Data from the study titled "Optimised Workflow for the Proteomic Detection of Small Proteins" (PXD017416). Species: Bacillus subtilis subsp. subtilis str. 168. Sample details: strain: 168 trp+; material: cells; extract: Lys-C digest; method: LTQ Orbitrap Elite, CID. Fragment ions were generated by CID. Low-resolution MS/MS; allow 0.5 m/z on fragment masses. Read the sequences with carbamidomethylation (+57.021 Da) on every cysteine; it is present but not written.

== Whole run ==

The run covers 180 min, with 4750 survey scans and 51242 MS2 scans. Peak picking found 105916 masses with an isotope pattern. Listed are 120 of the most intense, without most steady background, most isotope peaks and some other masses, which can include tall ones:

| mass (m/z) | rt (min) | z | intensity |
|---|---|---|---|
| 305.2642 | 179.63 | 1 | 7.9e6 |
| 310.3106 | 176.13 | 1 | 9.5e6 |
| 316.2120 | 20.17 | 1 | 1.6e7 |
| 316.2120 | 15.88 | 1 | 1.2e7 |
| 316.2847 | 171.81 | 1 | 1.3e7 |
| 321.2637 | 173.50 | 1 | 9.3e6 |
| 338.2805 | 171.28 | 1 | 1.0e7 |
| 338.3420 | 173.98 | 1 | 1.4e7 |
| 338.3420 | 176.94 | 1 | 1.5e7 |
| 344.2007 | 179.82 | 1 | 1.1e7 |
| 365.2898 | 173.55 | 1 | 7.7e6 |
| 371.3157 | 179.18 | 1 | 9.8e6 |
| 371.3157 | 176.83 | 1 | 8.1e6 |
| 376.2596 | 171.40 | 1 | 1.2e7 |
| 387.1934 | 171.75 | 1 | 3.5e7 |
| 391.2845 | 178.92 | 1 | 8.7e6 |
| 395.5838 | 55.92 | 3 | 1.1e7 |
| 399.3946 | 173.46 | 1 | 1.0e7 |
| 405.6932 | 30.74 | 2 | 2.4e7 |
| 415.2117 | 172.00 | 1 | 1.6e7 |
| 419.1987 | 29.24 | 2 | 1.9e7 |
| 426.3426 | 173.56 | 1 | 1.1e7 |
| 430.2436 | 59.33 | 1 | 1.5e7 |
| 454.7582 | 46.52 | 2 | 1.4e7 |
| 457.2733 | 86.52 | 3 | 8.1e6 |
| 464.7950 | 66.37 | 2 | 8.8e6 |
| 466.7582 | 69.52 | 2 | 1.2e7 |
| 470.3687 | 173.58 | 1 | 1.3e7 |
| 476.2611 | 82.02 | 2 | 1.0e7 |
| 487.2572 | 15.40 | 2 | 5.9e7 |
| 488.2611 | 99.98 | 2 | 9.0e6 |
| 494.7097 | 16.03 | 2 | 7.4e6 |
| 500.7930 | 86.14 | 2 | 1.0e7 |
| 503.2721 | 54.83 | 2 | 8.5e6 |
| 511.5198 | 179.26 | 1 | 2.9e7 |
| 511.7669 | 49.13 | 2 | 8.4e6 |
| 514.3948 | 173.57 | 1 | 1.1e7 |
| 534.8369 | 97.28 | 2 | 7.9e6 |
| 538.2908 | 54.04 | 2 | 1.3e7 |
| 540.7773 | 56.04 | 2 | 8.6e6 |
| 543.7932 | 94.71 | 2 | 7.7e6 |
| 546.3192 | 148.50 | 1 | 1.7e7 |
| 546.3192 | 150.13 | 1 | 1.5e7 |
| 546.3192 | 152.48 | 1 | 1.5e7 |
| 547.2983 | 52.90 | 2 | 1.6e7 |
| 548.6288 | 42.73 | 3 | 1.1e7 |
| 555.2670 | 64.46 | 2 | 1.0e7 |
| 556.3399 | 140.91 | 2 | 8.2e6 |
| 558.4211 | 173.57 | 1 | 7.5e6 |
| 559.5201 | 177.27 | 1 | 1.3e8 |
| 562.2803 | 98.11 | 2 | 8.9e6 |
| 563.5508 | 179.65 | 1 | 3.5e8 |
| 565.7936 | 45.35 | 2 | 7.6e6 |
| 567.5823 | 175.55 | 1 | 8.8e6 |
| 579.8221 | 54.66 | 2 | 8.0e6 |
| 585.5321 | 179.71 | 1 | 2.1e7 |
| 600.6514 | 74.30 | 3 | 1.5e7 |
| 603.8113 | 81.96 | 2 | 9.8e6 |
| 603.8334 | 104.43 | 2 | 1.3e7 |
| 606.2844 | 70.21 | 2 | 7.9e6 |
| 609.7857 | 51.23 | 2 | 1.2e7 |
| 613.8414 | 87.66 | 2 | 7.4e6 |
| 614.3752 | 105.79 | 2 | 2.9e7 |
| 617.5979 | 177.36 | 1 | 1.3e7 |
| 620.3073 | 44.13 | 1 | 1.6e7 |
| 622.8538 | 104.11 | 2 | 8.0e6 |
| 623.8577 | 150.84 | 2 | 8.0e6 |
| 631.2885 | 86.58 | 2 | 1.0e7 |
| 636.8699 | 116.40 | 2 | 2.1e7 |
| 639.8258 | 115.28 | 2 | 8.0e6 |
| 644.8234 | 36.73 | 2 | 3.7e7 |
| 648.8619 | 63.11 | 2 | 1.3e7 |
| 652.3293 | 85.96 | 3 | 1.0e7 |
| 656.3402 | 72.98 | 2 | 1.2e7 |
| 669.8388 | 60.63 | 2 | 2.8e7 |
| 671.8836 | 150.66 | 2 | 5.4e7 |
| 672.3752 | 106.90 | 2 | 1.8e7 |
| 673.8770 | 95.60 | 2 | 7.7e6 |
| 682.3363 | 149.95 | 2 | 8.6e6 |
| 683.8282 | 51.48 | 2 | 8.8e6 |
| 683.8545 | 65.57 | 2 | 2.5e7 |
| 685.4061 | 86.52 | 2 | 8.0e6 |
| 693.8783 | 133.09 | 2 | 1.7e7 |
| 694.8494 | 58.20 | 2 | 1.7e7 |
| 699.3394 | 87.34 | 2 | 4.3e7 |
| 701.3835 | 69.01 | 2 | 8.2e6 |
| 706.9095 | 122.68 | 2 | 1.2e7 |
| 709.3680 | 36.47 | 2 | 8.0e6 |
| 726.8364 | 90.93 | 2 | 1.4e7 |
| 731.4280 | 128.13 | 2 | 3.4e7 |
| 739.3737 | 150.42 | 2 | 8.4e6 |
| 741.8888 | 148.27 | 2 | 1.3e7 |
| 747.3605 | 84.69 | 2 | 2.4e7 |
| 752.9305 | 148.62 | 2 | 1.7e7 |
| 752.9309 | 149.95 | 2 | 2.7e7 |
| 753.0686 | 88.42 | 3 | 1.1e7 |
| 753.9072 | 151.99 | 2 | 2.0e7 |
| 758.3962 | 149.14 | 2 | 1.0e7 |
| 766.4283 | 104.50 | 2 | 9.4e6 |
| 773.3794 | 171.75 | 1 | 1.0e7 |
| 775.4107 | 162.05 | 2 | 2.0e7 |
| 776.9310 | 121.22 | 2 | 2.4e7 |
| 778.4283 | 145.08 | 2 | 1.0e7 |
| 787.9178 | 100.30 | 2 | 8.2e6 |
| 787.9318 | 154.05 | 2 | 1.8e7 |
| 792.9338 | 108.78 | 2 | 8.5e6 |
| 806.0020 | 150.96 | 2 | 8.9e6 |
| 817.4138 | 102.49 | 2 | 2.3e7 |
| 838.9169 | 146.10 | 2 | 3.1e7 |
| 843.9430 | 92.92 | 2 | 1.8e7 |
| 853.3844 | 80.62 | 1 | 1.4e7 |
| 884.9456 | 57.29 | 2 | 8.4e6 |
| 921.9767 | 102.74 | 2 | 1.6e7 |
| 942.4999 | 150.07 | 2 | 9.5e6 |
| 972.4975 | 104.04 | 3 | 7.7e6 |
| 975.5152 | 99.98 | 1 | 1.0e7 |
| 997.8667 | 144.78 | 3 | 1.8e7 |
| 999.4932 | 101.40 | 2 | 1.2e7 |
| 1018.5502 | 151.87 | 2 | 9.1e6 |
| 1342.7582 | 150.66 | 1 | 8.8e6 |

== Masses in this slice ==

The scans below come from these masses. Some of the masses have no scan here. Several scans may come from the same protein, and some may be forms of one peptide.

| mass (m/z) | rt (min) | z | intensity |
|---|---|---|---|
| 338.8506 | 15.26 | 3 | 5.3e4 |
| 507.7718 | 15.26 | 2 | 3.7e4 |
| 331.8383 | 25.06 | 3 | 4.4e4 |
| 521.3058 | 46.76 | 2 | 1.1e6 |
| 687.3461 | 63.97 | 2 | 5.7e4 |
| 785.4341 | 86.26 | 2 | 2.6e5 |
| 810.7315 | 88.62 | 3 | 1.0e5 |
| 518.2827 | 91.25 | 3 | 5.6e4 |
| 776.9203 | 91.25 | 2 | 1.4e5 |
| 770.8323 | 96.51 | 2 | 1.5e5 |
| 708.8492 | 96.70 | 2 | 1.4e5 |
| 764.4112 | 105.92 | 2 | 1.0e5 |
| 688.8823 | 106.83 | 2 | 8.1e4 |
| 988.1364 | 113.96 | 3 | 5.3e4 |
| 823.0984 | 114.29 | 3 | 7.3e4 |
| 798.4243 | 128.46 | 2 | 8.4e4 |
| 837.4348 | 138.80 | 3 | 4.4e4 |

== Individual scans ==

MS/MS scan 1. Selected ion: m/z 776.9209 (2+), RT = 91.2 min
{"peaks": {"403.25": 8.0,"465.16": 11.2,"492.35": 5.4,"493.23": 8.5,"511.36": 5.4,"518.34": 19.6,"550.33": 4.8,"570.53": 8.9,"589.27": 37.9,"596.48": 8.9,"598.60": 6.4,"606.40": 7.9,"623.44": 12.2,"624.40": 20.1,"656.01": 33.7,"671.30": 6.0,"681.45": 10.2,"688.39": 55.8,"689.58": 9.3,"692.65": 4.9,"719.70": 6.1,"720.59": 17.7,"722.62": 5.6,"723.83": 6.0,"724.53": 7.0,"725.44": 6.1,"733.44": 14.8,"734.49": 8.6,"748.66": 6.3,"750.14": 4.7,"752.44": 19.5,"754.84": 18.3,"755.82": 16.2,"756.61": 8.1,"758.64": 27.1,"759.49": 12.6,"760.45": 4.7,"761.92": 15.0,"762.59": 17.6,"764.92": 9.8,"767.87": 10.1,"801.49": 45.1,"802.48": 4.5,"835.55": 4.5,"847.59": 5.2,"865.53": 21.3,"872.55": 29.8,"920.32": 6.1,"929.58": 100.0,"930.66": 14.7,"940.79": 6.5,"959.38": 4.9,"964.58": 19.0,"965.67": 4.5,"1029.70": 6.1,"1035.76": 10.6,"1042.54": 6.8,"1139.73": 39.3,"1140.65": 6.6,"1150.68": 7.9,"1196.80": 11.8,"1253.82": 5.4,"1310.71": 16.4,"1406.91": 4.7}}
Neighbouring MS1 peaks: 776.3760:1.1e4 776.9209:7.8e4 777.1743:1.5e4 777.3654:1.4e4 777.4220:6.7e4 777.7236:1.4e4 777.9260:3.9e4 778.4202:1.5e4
Interpretation: IEGGGPIGAIVADANAK
Certainty: 0.99
Matched peaks:
403.25  y4+
518.34  y5+
589.27  y6+
688.39  y7+
801.49  y8+
872.55  y9+
929.58  y10+
1042.54  y11+
1139.73  y12+
570.53  y12++
1196.80  y13+
1253.82  y14+
1310.71  y15+
656.01  y15++
720.59  y16++
511.36  b6+
624.40  b7+
681.45  b8+
752.44  b9+
865.53  b10+
964.58  b11+
1035.76  b12+
1150.68  b13+
1406.91  b16+
671.30  y7-NH3+
493.23  b6-H2O+
606.40  b7-H2O+
847.59  b10-H2O+
596.48  a7+
724.53  a9+
767.87  parent-H2O++
689.58  y7+ 13C
802.48  y8+ 13C
930.66  y10+ 13C
965.67  b11+ 13C
1140.65  y12+ 13C

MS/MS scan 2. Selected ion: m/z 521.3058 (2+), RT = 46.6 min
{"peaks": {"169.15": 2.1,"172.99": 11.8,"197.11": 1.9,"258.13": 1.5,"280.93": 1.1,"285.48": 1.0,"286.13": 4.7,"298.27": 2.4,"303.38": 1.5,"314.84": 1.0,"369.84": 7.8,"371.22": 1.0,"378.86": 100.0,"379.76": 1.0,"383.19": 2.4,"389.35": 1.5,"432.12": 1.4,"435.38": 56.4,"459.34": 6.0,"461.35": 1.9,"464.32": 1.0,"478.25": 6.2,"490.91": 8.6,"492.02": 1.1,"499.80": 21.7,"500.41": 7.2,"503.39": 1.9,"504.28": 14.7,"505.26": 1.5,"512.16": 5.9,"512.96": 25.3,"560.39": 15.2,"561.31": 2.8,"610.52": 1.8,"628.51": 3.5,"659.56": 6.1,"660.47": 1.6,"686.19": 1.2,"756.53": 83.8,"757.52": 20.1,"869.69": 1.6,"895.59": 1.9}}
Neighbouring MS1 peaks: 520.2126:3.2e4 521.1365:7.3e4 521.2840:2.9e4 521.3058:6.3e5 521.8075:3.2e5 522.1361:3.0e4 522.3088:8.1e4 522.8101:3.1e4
Interpretation: [+43.0058]-EIPVTGVRK
Certainty: 0.85
Other contenders: anything else 0.15
Matched peaks:
459.34  y4+
560.39  y5+
659.56  y6+
756.53  y7+
378.86  y7++
435.38  y8++
172.99  b1+
286.13  b2+
383.19  b3+
369.84  y7-H2O++
561.31  y5+ 13C
660.47  y6+ 13C
757.52  y7+ 13C

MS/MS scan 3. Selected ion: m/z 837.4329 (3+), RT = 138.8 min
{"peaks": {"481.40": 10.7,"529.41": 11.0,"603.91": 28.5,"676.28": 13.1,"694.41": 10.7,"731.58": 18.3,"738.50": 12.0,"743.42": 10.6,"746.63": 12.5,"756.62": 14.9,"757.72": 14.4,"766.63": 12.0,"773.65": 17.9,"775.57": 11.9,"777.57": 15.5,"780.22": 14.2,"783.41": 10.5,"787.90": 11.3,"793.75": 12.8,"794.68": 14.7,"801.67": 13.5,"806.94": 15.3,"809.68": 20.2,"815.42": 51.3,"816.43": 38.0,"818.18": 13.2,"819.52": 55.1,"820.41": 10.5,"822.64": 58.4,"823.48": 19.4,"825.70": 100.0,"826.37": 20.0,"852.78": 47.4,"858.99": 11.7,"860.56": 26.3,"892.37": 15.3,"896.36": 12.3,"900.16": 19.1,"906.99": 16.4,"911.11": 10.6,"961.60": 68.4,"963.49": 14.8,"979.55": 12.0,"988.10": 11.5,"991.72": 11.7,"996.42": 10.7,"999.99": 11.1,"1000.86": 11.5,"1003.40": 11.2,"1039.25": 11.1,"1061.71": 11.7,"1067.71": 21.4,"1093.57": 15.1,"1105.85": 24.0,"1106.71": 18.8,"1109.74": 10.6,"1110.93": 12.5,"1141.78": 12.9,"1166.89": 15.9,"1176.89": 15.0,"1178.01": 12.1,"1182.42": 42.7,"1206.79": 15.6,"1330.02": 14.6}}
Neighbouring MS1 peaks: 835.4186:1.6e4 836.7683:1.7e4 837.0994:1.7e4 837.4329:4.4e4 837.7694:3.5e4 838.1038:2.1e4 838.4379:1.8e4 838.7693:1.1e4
Interpretation: [+43.0058]-SYLSSIERNLQTNPSIQFLEK
Certainty: 0.85
Other contenders: anything else 0.15
Matched peaks:
777.57  y6+
961.60  y8+
1176.89  y10+
694.41  b6+
979.55  b8+
1093.57  b9+
1206.79  b10+
603.91  b10++
775.57  b13++
988.10  b17++
1061.71  b18++
766.63  y13++ or b13-H2O++
1178.01  y10+ 13C

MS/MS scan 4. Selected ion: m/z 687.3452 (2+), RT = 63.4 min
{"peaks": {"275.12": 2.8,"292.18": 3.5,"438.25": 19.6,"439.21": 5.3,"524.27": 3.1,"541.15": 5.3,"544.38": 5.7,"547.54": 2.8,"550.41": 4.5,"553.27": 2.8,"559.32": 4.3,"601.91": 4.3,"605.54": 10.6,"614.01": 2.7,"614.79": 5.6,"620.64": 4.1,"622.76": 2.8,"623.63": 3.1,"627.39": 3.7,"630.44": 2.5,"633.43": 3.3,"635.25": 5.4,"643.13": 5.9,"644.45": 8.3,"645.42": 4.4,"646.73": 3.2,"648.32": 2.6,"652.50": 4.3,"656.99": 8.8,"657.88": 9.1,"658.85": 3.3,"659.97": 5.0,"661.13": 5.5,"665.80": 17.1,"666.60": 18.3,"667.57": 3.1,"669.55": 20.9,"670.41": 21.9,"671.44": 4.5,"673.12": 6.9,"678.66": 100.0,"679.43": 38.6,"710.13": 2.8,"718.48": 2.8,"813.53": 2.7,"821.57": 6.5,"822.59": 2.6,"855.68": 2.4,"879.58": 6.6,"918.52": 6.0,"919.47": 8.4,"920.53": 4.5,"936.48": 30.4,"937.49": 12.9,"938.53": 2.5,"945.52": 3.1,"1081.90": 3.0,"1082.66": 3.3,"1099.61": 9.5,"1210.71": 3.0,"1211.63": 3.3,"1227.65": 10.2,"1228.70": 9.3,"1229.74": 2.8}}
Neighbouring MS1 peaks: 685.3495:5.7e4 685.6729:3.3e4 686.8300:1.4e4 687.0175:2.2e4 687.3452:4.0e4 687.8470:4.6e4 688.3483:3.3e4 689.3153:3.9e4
Interpretation: QFREFLDYQK
Certainty: 0.99
Matched peaks:
275.12  y2+
438.25  y3+
553.27  y4+
666.60  y5+
813.53  y6+
821.57  b6+
936.48  b7+
1099.61  b8+
1227.65  b9+
648.32  y5-H2O+
544.38  b4-NH3+
918.52  b7-H2O+
919.47  b7-NH3+
1082.66  b8-NH3+
1210.71  b9-NH3+
605.54  b9-H2O++
678.66  parent-H2O++
439.21  y3+ 13C
667.57  y5+ 13C
822.59  b6+ 13C
920.53  b7-NH3+ 13C
937.49  b7+ 13C
1228.70  b9+ 13C

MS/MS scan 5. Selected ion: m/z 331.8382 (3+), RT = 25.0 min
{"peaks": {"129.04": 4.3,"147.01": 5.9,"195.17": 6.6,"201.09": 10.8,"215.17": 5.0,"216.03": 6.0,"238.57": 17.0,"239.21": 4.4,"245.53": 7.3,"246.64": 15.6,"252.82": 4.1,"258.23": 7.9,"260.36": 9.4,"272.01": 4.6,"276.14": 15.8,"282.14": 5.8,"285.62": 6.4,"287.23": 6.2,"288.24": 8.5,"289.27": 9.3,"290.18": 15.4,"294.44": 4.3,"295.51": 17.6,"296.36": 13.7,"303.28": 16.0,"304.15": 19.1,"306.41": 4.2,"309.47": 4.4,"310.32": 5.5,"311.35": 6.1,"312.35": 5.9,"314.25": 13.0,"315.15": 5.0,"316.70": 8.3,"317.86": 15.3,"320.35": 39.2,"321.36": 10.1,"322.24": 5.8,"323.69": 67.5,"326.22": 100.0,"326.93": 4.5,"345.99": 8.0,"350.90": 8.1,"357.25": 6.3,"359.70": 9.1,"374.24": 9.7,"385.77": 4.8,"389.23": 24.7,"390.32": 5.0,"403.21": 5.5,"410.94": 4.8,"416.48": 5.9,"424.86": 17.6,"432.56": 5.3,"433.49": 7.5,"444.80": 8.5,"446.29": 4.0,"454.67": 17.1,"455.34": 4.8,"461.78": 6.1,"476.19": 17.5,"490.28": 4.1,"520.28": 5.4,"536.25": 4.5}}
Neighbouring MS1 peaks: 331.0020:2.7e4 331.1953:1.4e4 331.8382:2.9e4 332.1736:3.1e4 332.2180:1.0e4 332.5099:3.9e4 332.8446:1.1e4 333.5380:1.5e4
Interpretation: EMKESKNK
Certainty: 0.45
Other contenders: SKAGNPYEK 0.05; anything else 0.50
More than one sequence is compatible with the scan.
Matched peaks for the first candidate:
147.01  y1+
476.19  y4+
238.57  y4++
303.28  b5++ or y5++
389.23  y3+ or b3+
326.22  parent-H2O+++

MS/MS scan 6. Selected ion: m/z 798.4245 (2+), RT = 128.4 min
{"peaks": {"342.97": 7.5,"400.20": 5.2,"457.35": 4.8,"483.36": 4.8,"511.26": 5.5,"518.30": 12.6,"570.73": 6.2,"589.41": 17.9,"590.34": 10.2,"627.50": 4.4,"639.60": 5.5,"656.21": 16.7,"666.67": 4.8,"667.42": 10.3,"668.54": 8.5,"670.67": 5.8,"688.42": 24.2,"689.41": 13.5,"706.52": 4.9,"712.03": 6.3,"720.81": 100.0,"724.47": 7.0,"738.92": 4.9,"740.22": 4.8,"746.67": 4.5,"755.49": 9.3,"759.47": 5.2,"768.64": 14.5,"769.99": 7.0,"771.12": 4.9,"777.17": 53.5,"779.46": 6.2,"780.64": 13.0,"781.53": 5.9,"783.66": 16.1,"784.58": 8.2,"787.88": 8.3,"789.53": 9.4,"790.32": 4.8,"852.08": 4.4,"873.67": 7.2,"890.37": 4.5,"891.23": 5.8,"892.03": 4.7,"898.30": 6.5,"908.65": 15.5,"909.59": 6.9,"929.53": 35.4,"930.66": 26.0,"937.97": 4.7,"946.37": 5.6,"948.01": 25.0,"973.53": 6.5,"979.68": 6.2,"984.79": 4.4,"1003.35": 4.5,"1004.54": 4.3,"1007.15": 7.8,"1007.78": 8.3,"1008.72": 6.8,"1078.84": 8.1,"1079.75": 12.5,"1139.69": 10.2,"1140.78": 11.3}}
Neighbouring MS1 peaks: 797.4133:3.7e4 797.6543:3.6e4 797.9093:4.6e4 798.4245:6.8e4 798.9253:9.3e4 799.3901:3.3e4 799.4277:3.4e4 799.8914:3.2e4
Compared with scan 1, the neutral mass is about 43.01 Da heavier. Recurring here: scan 1's y5+, y6+, y7+, y10+, y12+, y15++ and y16++. Moved by the same mass: scan 1's b7+ to 667.42, b8+ to 724.47, b10+ to 908.65.
Interpretation: [+43.0058]-IEGGGPIGAIVADANAK
Certainty: 0.85
Other contenders: anything else 0.15
Matched peaks:
518.30  y5+
589.41  y6+
688.42  y7+
929.53  y10+
1139.69  y12+
627.50  y14++
656.21  y15++
720.81  y16++
400.20  b4+
457.35  b5+
667.42  b7+
724.47  b8+
908.65  b10+
789.53  parent-H2O++
689.41  y7+ 13C
909.59  b10+ 13C
930.66  y10+ 13C

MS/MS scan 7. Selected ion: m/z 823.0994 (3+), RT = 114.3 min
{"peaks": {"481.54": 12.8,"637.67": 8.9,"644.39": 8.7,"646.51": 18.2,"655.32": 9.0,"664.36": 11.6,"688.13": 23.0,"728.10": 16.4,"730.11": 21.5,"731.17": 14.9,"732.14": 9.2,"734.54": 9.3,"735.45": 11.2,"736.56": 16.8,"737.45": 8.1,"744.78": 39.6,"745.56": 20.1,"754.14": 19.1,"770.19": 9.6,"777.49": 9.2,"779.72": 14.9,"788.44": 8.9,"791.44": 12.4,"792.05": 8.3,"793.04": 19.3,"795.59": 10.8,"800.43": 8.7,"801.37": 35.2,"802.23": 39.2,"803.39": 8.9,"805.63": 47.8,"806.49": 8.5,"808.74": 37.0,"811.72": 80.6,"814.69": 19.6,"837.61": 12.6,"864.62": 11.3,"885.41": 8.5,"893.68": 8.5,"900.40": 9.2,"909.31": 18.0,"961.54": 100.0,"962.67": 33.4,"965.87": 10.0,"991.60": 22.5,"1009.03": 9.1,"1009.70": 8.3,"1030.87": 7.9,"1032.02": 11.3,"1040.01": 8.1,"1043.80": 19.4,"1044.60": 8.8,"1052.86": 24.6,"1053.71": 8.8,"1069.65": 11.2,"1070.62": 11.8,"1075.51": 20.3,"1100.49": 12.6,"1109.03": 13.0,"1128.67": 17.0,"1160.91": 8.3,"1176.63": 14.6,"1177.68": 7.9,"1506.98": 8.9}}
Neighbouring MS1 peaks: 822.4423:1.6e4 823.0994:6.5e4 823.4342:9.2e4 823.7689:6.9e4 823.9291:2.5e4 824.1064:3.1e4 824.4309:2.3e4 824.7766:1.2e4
Against scan 3, the neutral mass is about 43.00 Da lighter. The peaks in common include scan 3's y6+, y8+ and y10+. Moved by the same mass, divided by the ion's charge: that scan's b13++ to 754.14, b18++ to 1040.01.
Interpretation: SYLSSIERNLQTNPSIQFLEK
Certainty: 0.99
Matched peaks:
664.36  y5+
777.49  y6+
864.62  y7+
961.54  y8+
481.54  y8++
1075.51  y9+
1176.63  y10+
909.31  y15++
965.87  y16++
1009.03  y17++
1052.86  y18++
1109.03  y19++
646.51  b11++
754.14  b13++
802.23  b14++
1040.01  b18++
744.78  b13-H2O++
893.68  b16-H2O++
1030.87  b18-H2O++
962.67  y8+ 13C
1177.68  y10+ 13C

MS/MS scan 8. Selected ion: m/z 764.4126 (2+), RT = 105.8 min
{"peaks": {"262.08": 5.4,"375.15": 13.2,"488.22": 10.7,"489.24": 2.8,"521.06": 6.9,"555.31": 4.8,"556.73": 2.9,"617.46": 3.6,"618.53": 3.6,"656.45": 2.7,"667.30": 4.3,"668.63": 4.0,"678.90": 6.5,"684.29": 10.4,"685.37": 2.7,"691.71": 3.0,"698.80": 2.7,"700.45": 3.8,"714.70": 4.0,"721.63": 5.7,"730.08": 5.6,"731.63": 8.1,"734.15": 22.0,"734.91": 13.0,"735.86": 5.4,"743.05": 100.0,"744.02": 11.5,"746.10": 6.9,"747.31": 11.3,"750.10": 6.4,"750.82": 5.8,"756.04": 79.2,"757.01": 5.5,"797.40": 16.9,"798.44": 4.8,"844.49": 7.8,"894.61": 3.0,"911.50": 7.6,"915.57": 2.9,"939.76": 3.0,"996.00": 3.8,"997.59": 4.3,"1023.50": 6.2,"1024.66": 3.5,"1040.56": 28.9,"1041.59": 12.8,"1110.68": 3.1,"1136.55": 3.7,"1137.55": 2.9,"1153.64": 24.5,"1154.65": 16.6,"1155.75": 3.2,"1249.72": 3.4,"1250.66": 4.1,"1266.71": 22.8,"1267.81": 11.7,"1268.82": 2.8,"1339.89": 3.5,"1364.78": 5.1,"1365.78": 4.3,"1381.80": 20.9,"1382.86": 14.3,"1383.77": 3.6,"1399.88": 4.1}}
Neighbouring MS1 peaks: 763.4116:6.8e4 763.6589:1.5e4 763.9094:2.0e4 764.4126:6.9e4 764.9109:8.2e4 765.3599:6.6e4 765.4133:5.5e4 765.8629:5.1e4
Interpretation: [+43.0058]-QIRNEINEILDK
Certainty: 0.80
Other contenders: anything else 0.20
Matched peaks:
262.08  y2+
375.15  y3+
488.22  y4+
617.46  y5+
731.63  y6+
844.49  y7+
678.90  y11++
555.31  b4+
684.29  b5+
797.40  b6+
911.50  b7+
1040.56  b8+
1153.64  b9+
1266.71  b10+
1381.80  b11+
1339.89  y11-NH3+
667.30  b5-NH3+
894.61  b7-NH3+
1023.50  b8-NH3+
1136.55  b9-NH3+
1249.72  b10-NH3+
1364.78  b11-NH3+
656.45  a5+
489.24  y4+ 13C
685.37  b5+ 13C
798.44  b6+ 13C
1024.66  b8-NH3+ 13C
1041.59  b8+ 13C
1137.55  b9-NH3+ 13C
1154.65  b9+ 13C
1267.81  b10+ 13C
1365.78  b11-NH3+ 13C
1382.86  b11+ 13C

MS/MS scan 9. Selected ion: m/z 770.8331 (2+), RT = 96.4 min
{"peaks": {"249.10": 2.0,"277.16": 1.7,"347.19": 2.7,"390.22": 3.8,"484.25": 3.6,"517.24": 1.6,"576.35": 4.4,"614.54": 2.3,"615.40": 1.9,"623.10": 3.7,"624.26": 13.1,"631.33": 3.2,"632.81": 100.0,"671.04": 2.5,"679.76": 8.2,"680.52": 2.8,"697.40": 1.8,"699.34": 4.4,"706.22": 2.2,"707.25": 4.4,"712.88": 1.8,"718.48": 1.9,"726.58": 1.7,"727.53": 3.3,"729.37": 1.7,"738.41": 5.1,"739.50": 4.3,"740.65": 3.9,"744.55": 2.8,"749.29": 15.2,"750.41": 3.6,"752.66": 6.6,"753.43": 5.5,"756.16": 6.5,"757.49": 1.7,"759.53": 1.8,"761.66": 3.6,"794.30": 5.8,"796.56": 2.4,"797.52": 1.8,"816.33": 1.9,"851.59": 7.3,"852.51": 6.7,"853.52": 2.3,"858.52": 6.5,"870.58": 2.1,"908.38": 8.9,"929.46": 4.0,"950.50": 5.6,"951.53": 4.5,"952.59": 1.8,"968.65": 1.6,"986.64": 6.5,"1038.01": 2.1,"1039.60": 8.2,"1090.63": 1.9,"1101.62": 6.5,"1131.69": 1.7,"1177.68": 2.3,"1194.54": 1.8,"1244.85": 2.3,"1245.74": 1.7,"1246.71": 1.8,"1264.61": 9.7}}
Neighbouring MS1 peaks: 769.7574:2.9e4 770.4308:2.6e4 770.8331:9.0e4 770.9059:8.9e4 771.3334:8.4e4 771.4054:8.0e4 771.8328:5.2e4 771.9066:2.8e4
Interpretation: EFPQMNSMWAGDK
Certainty: 0.99
Matched peaks:
390.22  y4+
576.35  y5+
707.25  y6+
794.30  y7+
908.38  y8+
1039.60  y9+
1264.61  y11+
632.81  y11++
484.25  b4-H2O+
624.26  y11-H2O++ or y11-NH3++

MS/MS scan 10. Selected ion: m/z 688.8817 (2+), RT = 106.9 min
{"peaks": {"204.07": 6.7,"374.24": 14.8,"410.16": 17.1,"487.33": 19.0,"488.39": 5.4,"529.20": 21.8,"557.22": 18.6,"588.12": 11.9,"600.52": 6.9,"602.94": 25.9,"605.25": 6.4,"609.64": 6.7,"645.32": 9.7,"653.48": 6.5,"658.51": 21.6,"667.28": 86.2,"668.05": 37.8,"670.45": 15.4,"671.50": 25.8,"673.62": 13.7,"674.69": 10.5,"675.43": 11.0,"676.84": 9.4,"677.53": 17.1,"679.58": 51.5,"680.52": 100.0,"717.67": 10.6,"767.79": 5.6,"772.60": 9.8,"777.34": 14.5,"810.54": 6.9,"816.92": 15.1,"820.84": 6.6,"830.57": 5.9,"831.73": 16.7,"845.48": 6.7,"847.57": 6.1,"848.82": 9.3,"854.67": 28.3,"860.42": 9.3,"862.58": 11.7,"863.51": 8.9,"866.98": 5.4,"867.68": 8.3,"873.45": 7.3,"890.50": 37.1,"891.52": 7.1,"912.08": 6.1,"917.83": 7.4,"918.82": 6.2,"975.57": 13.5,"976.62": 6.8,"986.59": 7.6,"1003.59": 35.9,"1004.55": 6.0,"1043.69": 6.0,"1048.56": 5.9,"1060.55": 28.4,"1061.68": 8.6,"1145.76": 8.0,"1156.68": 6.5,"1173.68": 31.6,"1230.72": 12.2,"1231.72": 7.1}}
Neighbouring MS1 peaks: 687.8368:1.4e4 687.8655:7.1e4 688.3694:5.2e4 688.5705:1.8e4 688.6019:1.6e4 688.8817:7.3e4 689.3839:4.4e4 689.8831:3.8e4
Interpretation: [+43.0058]-ERFETAILGLGK
Certainty: 0.75
Other contenders: anything else 0.25
Matched peaks:
204.07  y2+
374.24  y4+
487.33  y5+
600.52  y6+
671.50  y7+
772.60  y8+
1048.56  y10+
602.94  y11++
605.25  b4+
777.34  b6+
890.50  b7+
1003.59  b8+
1060.55  b9+
1173.68  b10+
1230.72  b11+
653.48  y7-H2O+
873.45  b7-NH3+
986.59  b8-NH3+
1043.69  b9-NH3+
1156.68  b10-NH3+
975.57  a8+
1145.76  a10+
679.58  parent-H2O++
488.39  y5+ 13C
891.52  b7+ 13C
1004.55  b8+ 13C
1061.68  b9+ 13C
1231.72  b11+ 13C

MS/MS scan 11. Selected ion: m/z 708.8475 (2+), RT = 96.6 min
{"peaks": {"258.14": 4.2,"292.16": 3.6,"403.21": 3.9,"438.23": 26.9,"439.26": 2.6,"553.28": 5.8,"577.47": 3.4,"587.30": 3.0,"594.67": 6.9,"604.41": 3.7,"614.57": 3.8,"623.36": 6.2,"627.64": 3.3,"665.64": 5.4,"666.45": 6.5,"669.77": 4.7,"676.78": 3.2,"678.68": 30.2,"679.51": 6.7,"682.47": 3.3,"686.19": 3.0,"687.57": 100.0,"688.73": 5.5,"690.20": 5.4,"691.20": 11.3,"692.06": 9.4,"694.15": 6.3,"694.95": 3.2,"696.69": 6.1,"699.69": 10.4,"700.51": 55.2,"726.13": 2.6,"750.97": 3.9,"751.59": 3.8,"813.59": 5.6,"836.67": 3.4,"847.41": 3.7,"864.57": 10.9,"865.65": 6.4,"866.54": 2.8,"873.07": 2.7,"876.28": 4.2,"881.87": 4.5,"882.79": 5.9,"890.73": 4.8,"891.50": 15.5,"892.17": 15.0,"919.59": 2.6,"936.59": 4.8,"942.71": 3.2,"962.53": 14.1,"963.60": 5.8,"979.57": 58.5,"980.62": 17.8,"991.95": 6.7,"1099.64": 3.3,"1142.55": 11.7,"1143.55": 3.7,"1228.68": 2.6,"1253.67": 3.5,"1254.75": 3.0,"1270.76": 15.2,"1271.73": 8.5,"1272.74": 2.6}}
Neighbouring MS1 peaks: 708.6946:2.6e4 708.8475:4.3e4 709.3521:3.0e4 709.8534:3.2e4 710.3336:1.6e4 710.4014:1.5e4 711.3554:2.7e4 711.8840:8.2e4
Against scan 4, the neutral mass is about 43.00 Da heavier. The peaks in common include scan 4's y3+, y4+, y5+ and y6+. Moved by the same mass: that scan's b6+ to 864.57, b7+ to 979.57, b8+ to 1142.55, b9+ to 1270.76.
Interpretation: [+43.0058]-QFREFLDYQK
Certainty: 0.85
Other contenders: anything else 0.15
Matched peaks:
438.23  y3+
553.28  y4+
666.45  y5+
813.59  y6+
604.41  b4+
751.59  b5+
864.57  b6+
979.57  b7+
1142.55  b8+
1270.76  b9+
258.14  y2-NH3+
1228.68  y9-NH3+
587.30  b4-NH3+
847.41  b6-NH3+
962.53  b7-NH3+
1253.67  b9-NH3+
699.69  parent-H2O++
439.26  y3+ 13C
865.65  b6+ 13C
963.60  b7-NH3+ 13C
980.62  b7+ 13C
1143.55  b8+ 13C
1254.75  b9-NH3+ 13C
1271.73  b9+ 13C

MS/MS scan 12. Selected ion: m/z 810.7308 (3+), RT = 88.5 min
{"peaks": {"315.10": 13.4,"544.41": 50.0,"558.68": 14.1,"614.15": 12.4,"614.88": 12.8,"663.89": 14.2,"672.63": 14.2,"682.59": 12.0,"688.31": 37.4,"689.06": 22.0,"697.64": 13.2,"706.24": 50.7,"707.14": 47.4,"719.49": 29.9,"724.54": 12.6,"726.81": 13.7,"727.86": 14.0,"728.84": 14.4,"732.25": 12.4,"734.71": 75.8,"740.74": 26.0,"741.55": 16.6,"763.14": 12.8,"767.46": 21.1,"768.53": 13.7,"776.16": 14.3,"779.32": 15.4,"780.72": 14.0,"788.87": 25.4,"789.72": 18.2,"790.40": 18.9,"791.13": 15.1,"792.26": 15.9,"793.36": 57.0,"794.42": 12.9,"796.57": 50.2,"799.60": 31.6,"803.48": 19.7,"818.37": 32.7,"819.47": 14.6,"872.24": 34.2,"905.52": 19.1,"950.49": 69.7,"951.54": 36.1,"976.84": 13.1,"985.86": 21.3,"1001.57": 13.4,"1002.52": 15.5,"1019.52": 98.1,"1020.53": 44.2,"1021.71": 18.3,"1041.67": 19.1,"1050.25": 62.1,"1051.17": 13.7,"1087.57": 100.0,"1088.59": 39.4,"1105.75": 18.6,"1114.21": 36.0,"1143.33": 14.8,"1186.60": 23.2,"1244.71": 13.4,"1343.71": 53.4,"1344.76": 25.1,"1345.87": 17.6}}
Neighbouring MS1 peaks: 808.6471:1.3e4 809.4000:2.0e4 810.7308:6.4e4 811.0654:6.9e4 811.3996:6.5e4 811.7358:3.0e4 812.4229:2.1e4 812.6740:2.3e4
Interpretation: [+43.0058]-GEVRAYVSNPQVHFDLNEQGK
Certainty: 0.70
Other contenders: anything else 0.30
Matched peaks:
688.31  y6+
803.48  y7+
950.49  y8+
1087.57  y9+
544.41  y9++
1186.60  y10+
706.24  y12++
734.71  y19+++
719.49  b6+
818.37  b7+
905.52  b8+
1019.52  b9+
558.68  b10++
1244.71  b11+
1343.71  b12+
672.63  b12++
872.24  b15++
1050.25  b18++
1114.21  b19++
1001.57  b9-H2O+
1002.52  b9-NH3+
790.40  a7+
819.47  b7+ 13C
951.54  y8+ 13C
1020.53  b9+ 13C
1088.59  y9+ 13C
1344.76  b12+ 13C

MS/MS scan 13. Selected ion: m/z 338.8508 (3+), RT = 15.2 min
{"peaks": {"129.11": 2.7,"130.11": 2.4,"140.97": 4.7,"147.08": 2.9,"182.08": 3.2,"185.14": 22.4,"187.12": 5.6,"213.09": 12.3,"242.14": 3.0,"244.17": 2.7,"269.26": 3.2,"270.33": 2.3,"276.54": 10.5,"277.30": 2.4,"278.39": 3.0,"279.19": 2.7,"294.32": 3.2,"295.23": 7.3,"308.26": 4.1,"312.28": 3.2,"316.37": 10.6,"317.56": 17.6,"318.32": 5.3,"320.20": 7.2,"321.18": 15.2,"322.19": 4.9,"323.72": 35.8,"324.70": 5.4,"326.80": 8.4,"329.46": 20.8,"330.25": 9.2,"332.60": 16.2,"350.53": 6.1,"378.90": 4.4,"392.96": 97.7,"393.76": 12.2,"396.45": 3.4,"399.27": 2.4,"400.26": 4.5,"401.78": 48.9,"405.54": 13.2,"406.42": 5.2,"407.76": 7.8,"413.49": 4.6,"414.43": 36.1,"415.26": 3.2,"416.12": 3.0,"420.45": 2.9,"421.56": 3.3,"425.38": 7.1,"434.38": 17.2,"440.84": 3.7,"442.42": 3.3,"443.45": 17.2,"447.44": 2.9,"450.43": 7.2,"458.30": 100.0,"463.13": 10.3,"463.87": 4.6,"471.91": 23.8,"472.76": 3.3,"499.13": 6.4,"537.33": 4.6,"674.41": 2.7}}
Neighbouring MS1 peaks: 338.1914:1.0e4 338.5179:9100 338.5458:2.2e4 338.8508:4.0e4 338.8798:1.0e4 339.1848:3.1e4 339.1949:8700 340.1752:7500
Interpretation: VLQHFNEK
Certainty: 0.95
Matched peaks:
147.08  y1+
537.33  y4+
674.41  y5+
401.78  y6++
458.30  y7++
213.09  b2+
185.14  a2+

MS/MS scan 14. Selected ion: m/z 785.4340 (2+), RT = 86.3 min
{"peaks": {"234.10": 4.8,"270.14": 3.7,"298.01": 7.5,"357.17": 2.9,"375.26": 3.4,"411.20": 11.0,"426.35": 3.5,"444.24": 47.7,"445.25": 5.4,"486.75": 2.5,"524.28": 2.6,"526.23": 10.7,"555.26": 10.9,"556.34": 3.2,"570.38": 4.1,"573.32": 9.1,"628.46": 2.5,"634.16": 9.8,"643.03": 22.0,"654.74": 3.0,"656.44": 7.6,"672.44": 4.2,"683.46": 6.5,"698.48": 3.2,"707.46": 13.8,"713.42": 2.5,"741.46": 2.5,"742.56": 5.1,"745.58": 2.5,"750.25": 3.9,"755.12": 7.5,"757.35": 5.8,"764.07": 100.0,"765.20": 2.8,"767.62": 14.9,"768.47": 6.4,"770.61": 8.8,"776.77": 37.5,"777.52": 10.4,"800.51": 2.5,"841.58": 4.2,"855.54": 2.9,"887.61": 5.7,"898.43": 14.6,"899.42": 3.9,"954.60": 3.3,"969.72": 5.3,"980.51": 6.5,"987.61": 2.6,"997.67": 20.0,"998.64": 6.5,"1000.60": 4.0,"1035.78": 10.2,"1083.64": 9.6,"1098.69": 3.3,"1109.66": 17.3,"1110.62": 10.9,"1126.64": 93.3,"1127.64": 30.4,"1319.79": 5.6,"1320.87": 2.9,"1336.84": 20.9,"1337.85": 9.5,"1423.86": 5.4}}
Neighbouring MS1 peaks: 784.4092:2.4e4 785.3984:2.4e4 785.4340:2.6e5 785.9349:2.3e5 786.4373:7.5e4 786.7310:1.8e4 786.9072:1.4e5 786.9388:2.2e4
Interpretation: [+43.0058]-IEQRLSQVEPISK
Certainty: 0.90
Matched peaks:
234.10  y2+
444.24  y4+
573.32  y5+
672.44  y6+
800.51  y7+
887.61  y8+
1000.60  y9+
643.03  y11++
707.46  y12++
570.38  b4+
683.46  b5+
770.61  b6+
898.43  b7+
997.67  b8+
1126.64  b9+
1336.84  b11+
1423.86  b12+
426.35  y4-H2O+
634.16  y11-H2O++
980.51  b8-NH3+
1109.66  b9-NH3+
1319.79  b11-NH3+
742.56  a6+
1098.69  a9+
776.77  parent-H2O++
445.25  y4+ 13C
899.42  b7+ 13C
998.64  b8+ 13C
1110.62  b9-NH3+ 13C
1127.64  b9+ 13C
1320.87  b11-NH3+ 13C
1337.85  b11+ 13C

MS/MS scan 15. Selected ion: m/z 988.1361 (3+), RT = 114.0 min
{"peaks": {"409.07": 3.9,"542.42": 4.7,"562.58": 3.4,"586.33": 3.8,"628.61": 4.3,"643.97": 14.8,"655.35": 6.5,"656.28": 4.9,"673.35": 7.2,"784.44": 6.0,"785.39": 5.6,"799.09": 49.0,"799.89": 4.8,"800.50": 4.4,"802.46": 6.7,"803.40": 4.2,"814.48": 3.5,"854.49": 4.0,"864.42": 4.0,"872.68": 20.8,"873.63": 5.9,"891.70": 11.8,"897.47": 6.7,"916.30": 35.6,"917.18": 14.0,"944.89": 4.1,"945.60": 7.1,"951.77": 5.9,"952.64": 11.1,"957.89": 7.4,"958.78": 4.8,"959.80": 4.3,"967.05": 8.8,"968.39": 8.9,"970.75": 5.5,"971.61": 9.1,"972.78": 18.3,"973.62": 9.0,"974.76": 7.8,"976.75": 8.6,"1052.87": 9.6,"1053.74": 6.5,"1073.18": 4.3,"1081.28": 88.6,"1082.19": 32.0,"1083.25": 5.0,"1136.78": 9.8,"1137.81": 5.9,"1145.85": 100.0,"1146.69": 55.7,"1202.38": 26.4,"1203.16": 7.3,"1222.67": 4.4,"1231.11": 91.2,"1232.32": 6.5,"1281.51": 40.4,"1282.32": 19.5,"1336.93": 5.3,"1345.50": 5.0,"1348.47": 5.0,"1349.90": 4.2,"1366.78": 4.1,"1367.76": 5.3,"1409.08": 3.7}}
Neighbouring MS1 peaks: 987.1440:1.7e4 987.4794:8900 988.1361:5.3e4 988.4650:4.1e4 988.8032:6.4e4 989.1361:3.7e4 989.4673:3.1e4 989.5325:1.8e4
Interpretation: SGEQTGIEGCLSFPNVYGDVTRADYVK
Certainty: 0.99
Matched peaks:
643.97  y11++
799.09  y14++
872.68  y15++
916.30  y16++
972.78  y17++
1052.87  y18++
1081.28  y19++
1145.85  y20++
1202.38  y21++
1281.51  y23++
673.35  b7+
802.46  b8+
1366.78  b13+
1367.76  y12-H2O+
1136.78  y20-H2O++
655.35  b7-H2O+
784.44  b8-H2O+
803.40  b8+ 13C

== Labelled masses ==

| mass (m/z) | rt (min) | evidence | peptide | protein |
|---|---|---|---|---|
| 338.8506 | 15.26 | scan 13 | VLQHFNEK | ypoP |
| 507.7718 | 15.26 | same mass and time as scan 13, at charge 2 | VLQHFNEK | ypoP |
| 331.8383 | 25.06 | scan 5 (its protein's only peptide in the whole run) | EMKESKNK (only a guess) | Uncharacterized protein (A0A8I1WBU1), if the peptide is right (rests on one peptide) |
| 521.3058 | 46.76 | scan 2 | [+43.0058]-EIPVTGVRK | bfmBB |
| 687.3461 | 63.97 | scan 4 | QFREFLDYQK | sinR |
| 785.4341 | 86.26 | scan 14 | [+43.0058]-IEQRLSQVEPISK | hslO |
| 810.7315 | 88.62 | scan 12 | [+43.0058]-GEVRAYVSNPQVHFDLNEQGK (uncertain) | hslO, if the peptide is right |
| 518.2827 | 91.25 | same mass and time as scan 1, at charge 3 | IEGGGPIGAIVADANAK | hslO |
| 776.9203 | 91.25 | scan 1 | IEGGGPIGAIVADANAK | hslO |
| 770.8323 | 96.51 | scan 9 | EFPQMNSMWAGDK | bfmBB |
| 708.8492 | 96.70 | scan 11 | [+43.0058]-QFREFLDYQK | sinR |
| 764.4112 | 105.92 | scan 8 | [+43.0058]-QIRNEINEILDK (uncertain) | ypoP, if the peptide is right |
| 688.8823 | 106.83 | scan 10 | [+43.0058]-ERFETAILGLGK (uncertain) | hslO, if the peptide is right |
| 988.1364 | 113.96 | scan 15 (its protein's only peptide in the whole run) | SGEQTGIEGCLSFPNVYGDVTRADYVK | defA (rests on one peptide) |
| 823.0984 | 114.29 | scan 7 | SYLSSIERNLQTNPSIQFLEK | sinR |
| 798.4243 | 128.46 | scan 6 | [+43.0058]-IEGGGPIGAIVADANAK | hslO |
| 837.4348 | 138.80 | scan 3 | [+43.0058]-SYLSSIERNLQTNPSIQFLEK | sinR |

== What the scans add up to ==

- Scans 1, 6 and 14: 2 peptides of 33 kDa chaperonin (hslO, P37565). These scans cover residues 66-82 and 191-203 of its 291 residues. Scans 10 and 12 may belong here too.
- Scans 2 and 9: 2 peptides of Lipoamide acyltransferase component of branched-chain alpha-keto acid dehydrogenase complex (bfmBB, P37942). These scans cover residues 196-204 and 266-278 of its 424 residues.
- Scans 3, 4, 7 and 11: 2 peptides of HTH-type transcriptional regulator SinR (sinR, P06533). These scans cover residues 29-49 and 94-103 of its 111 residues.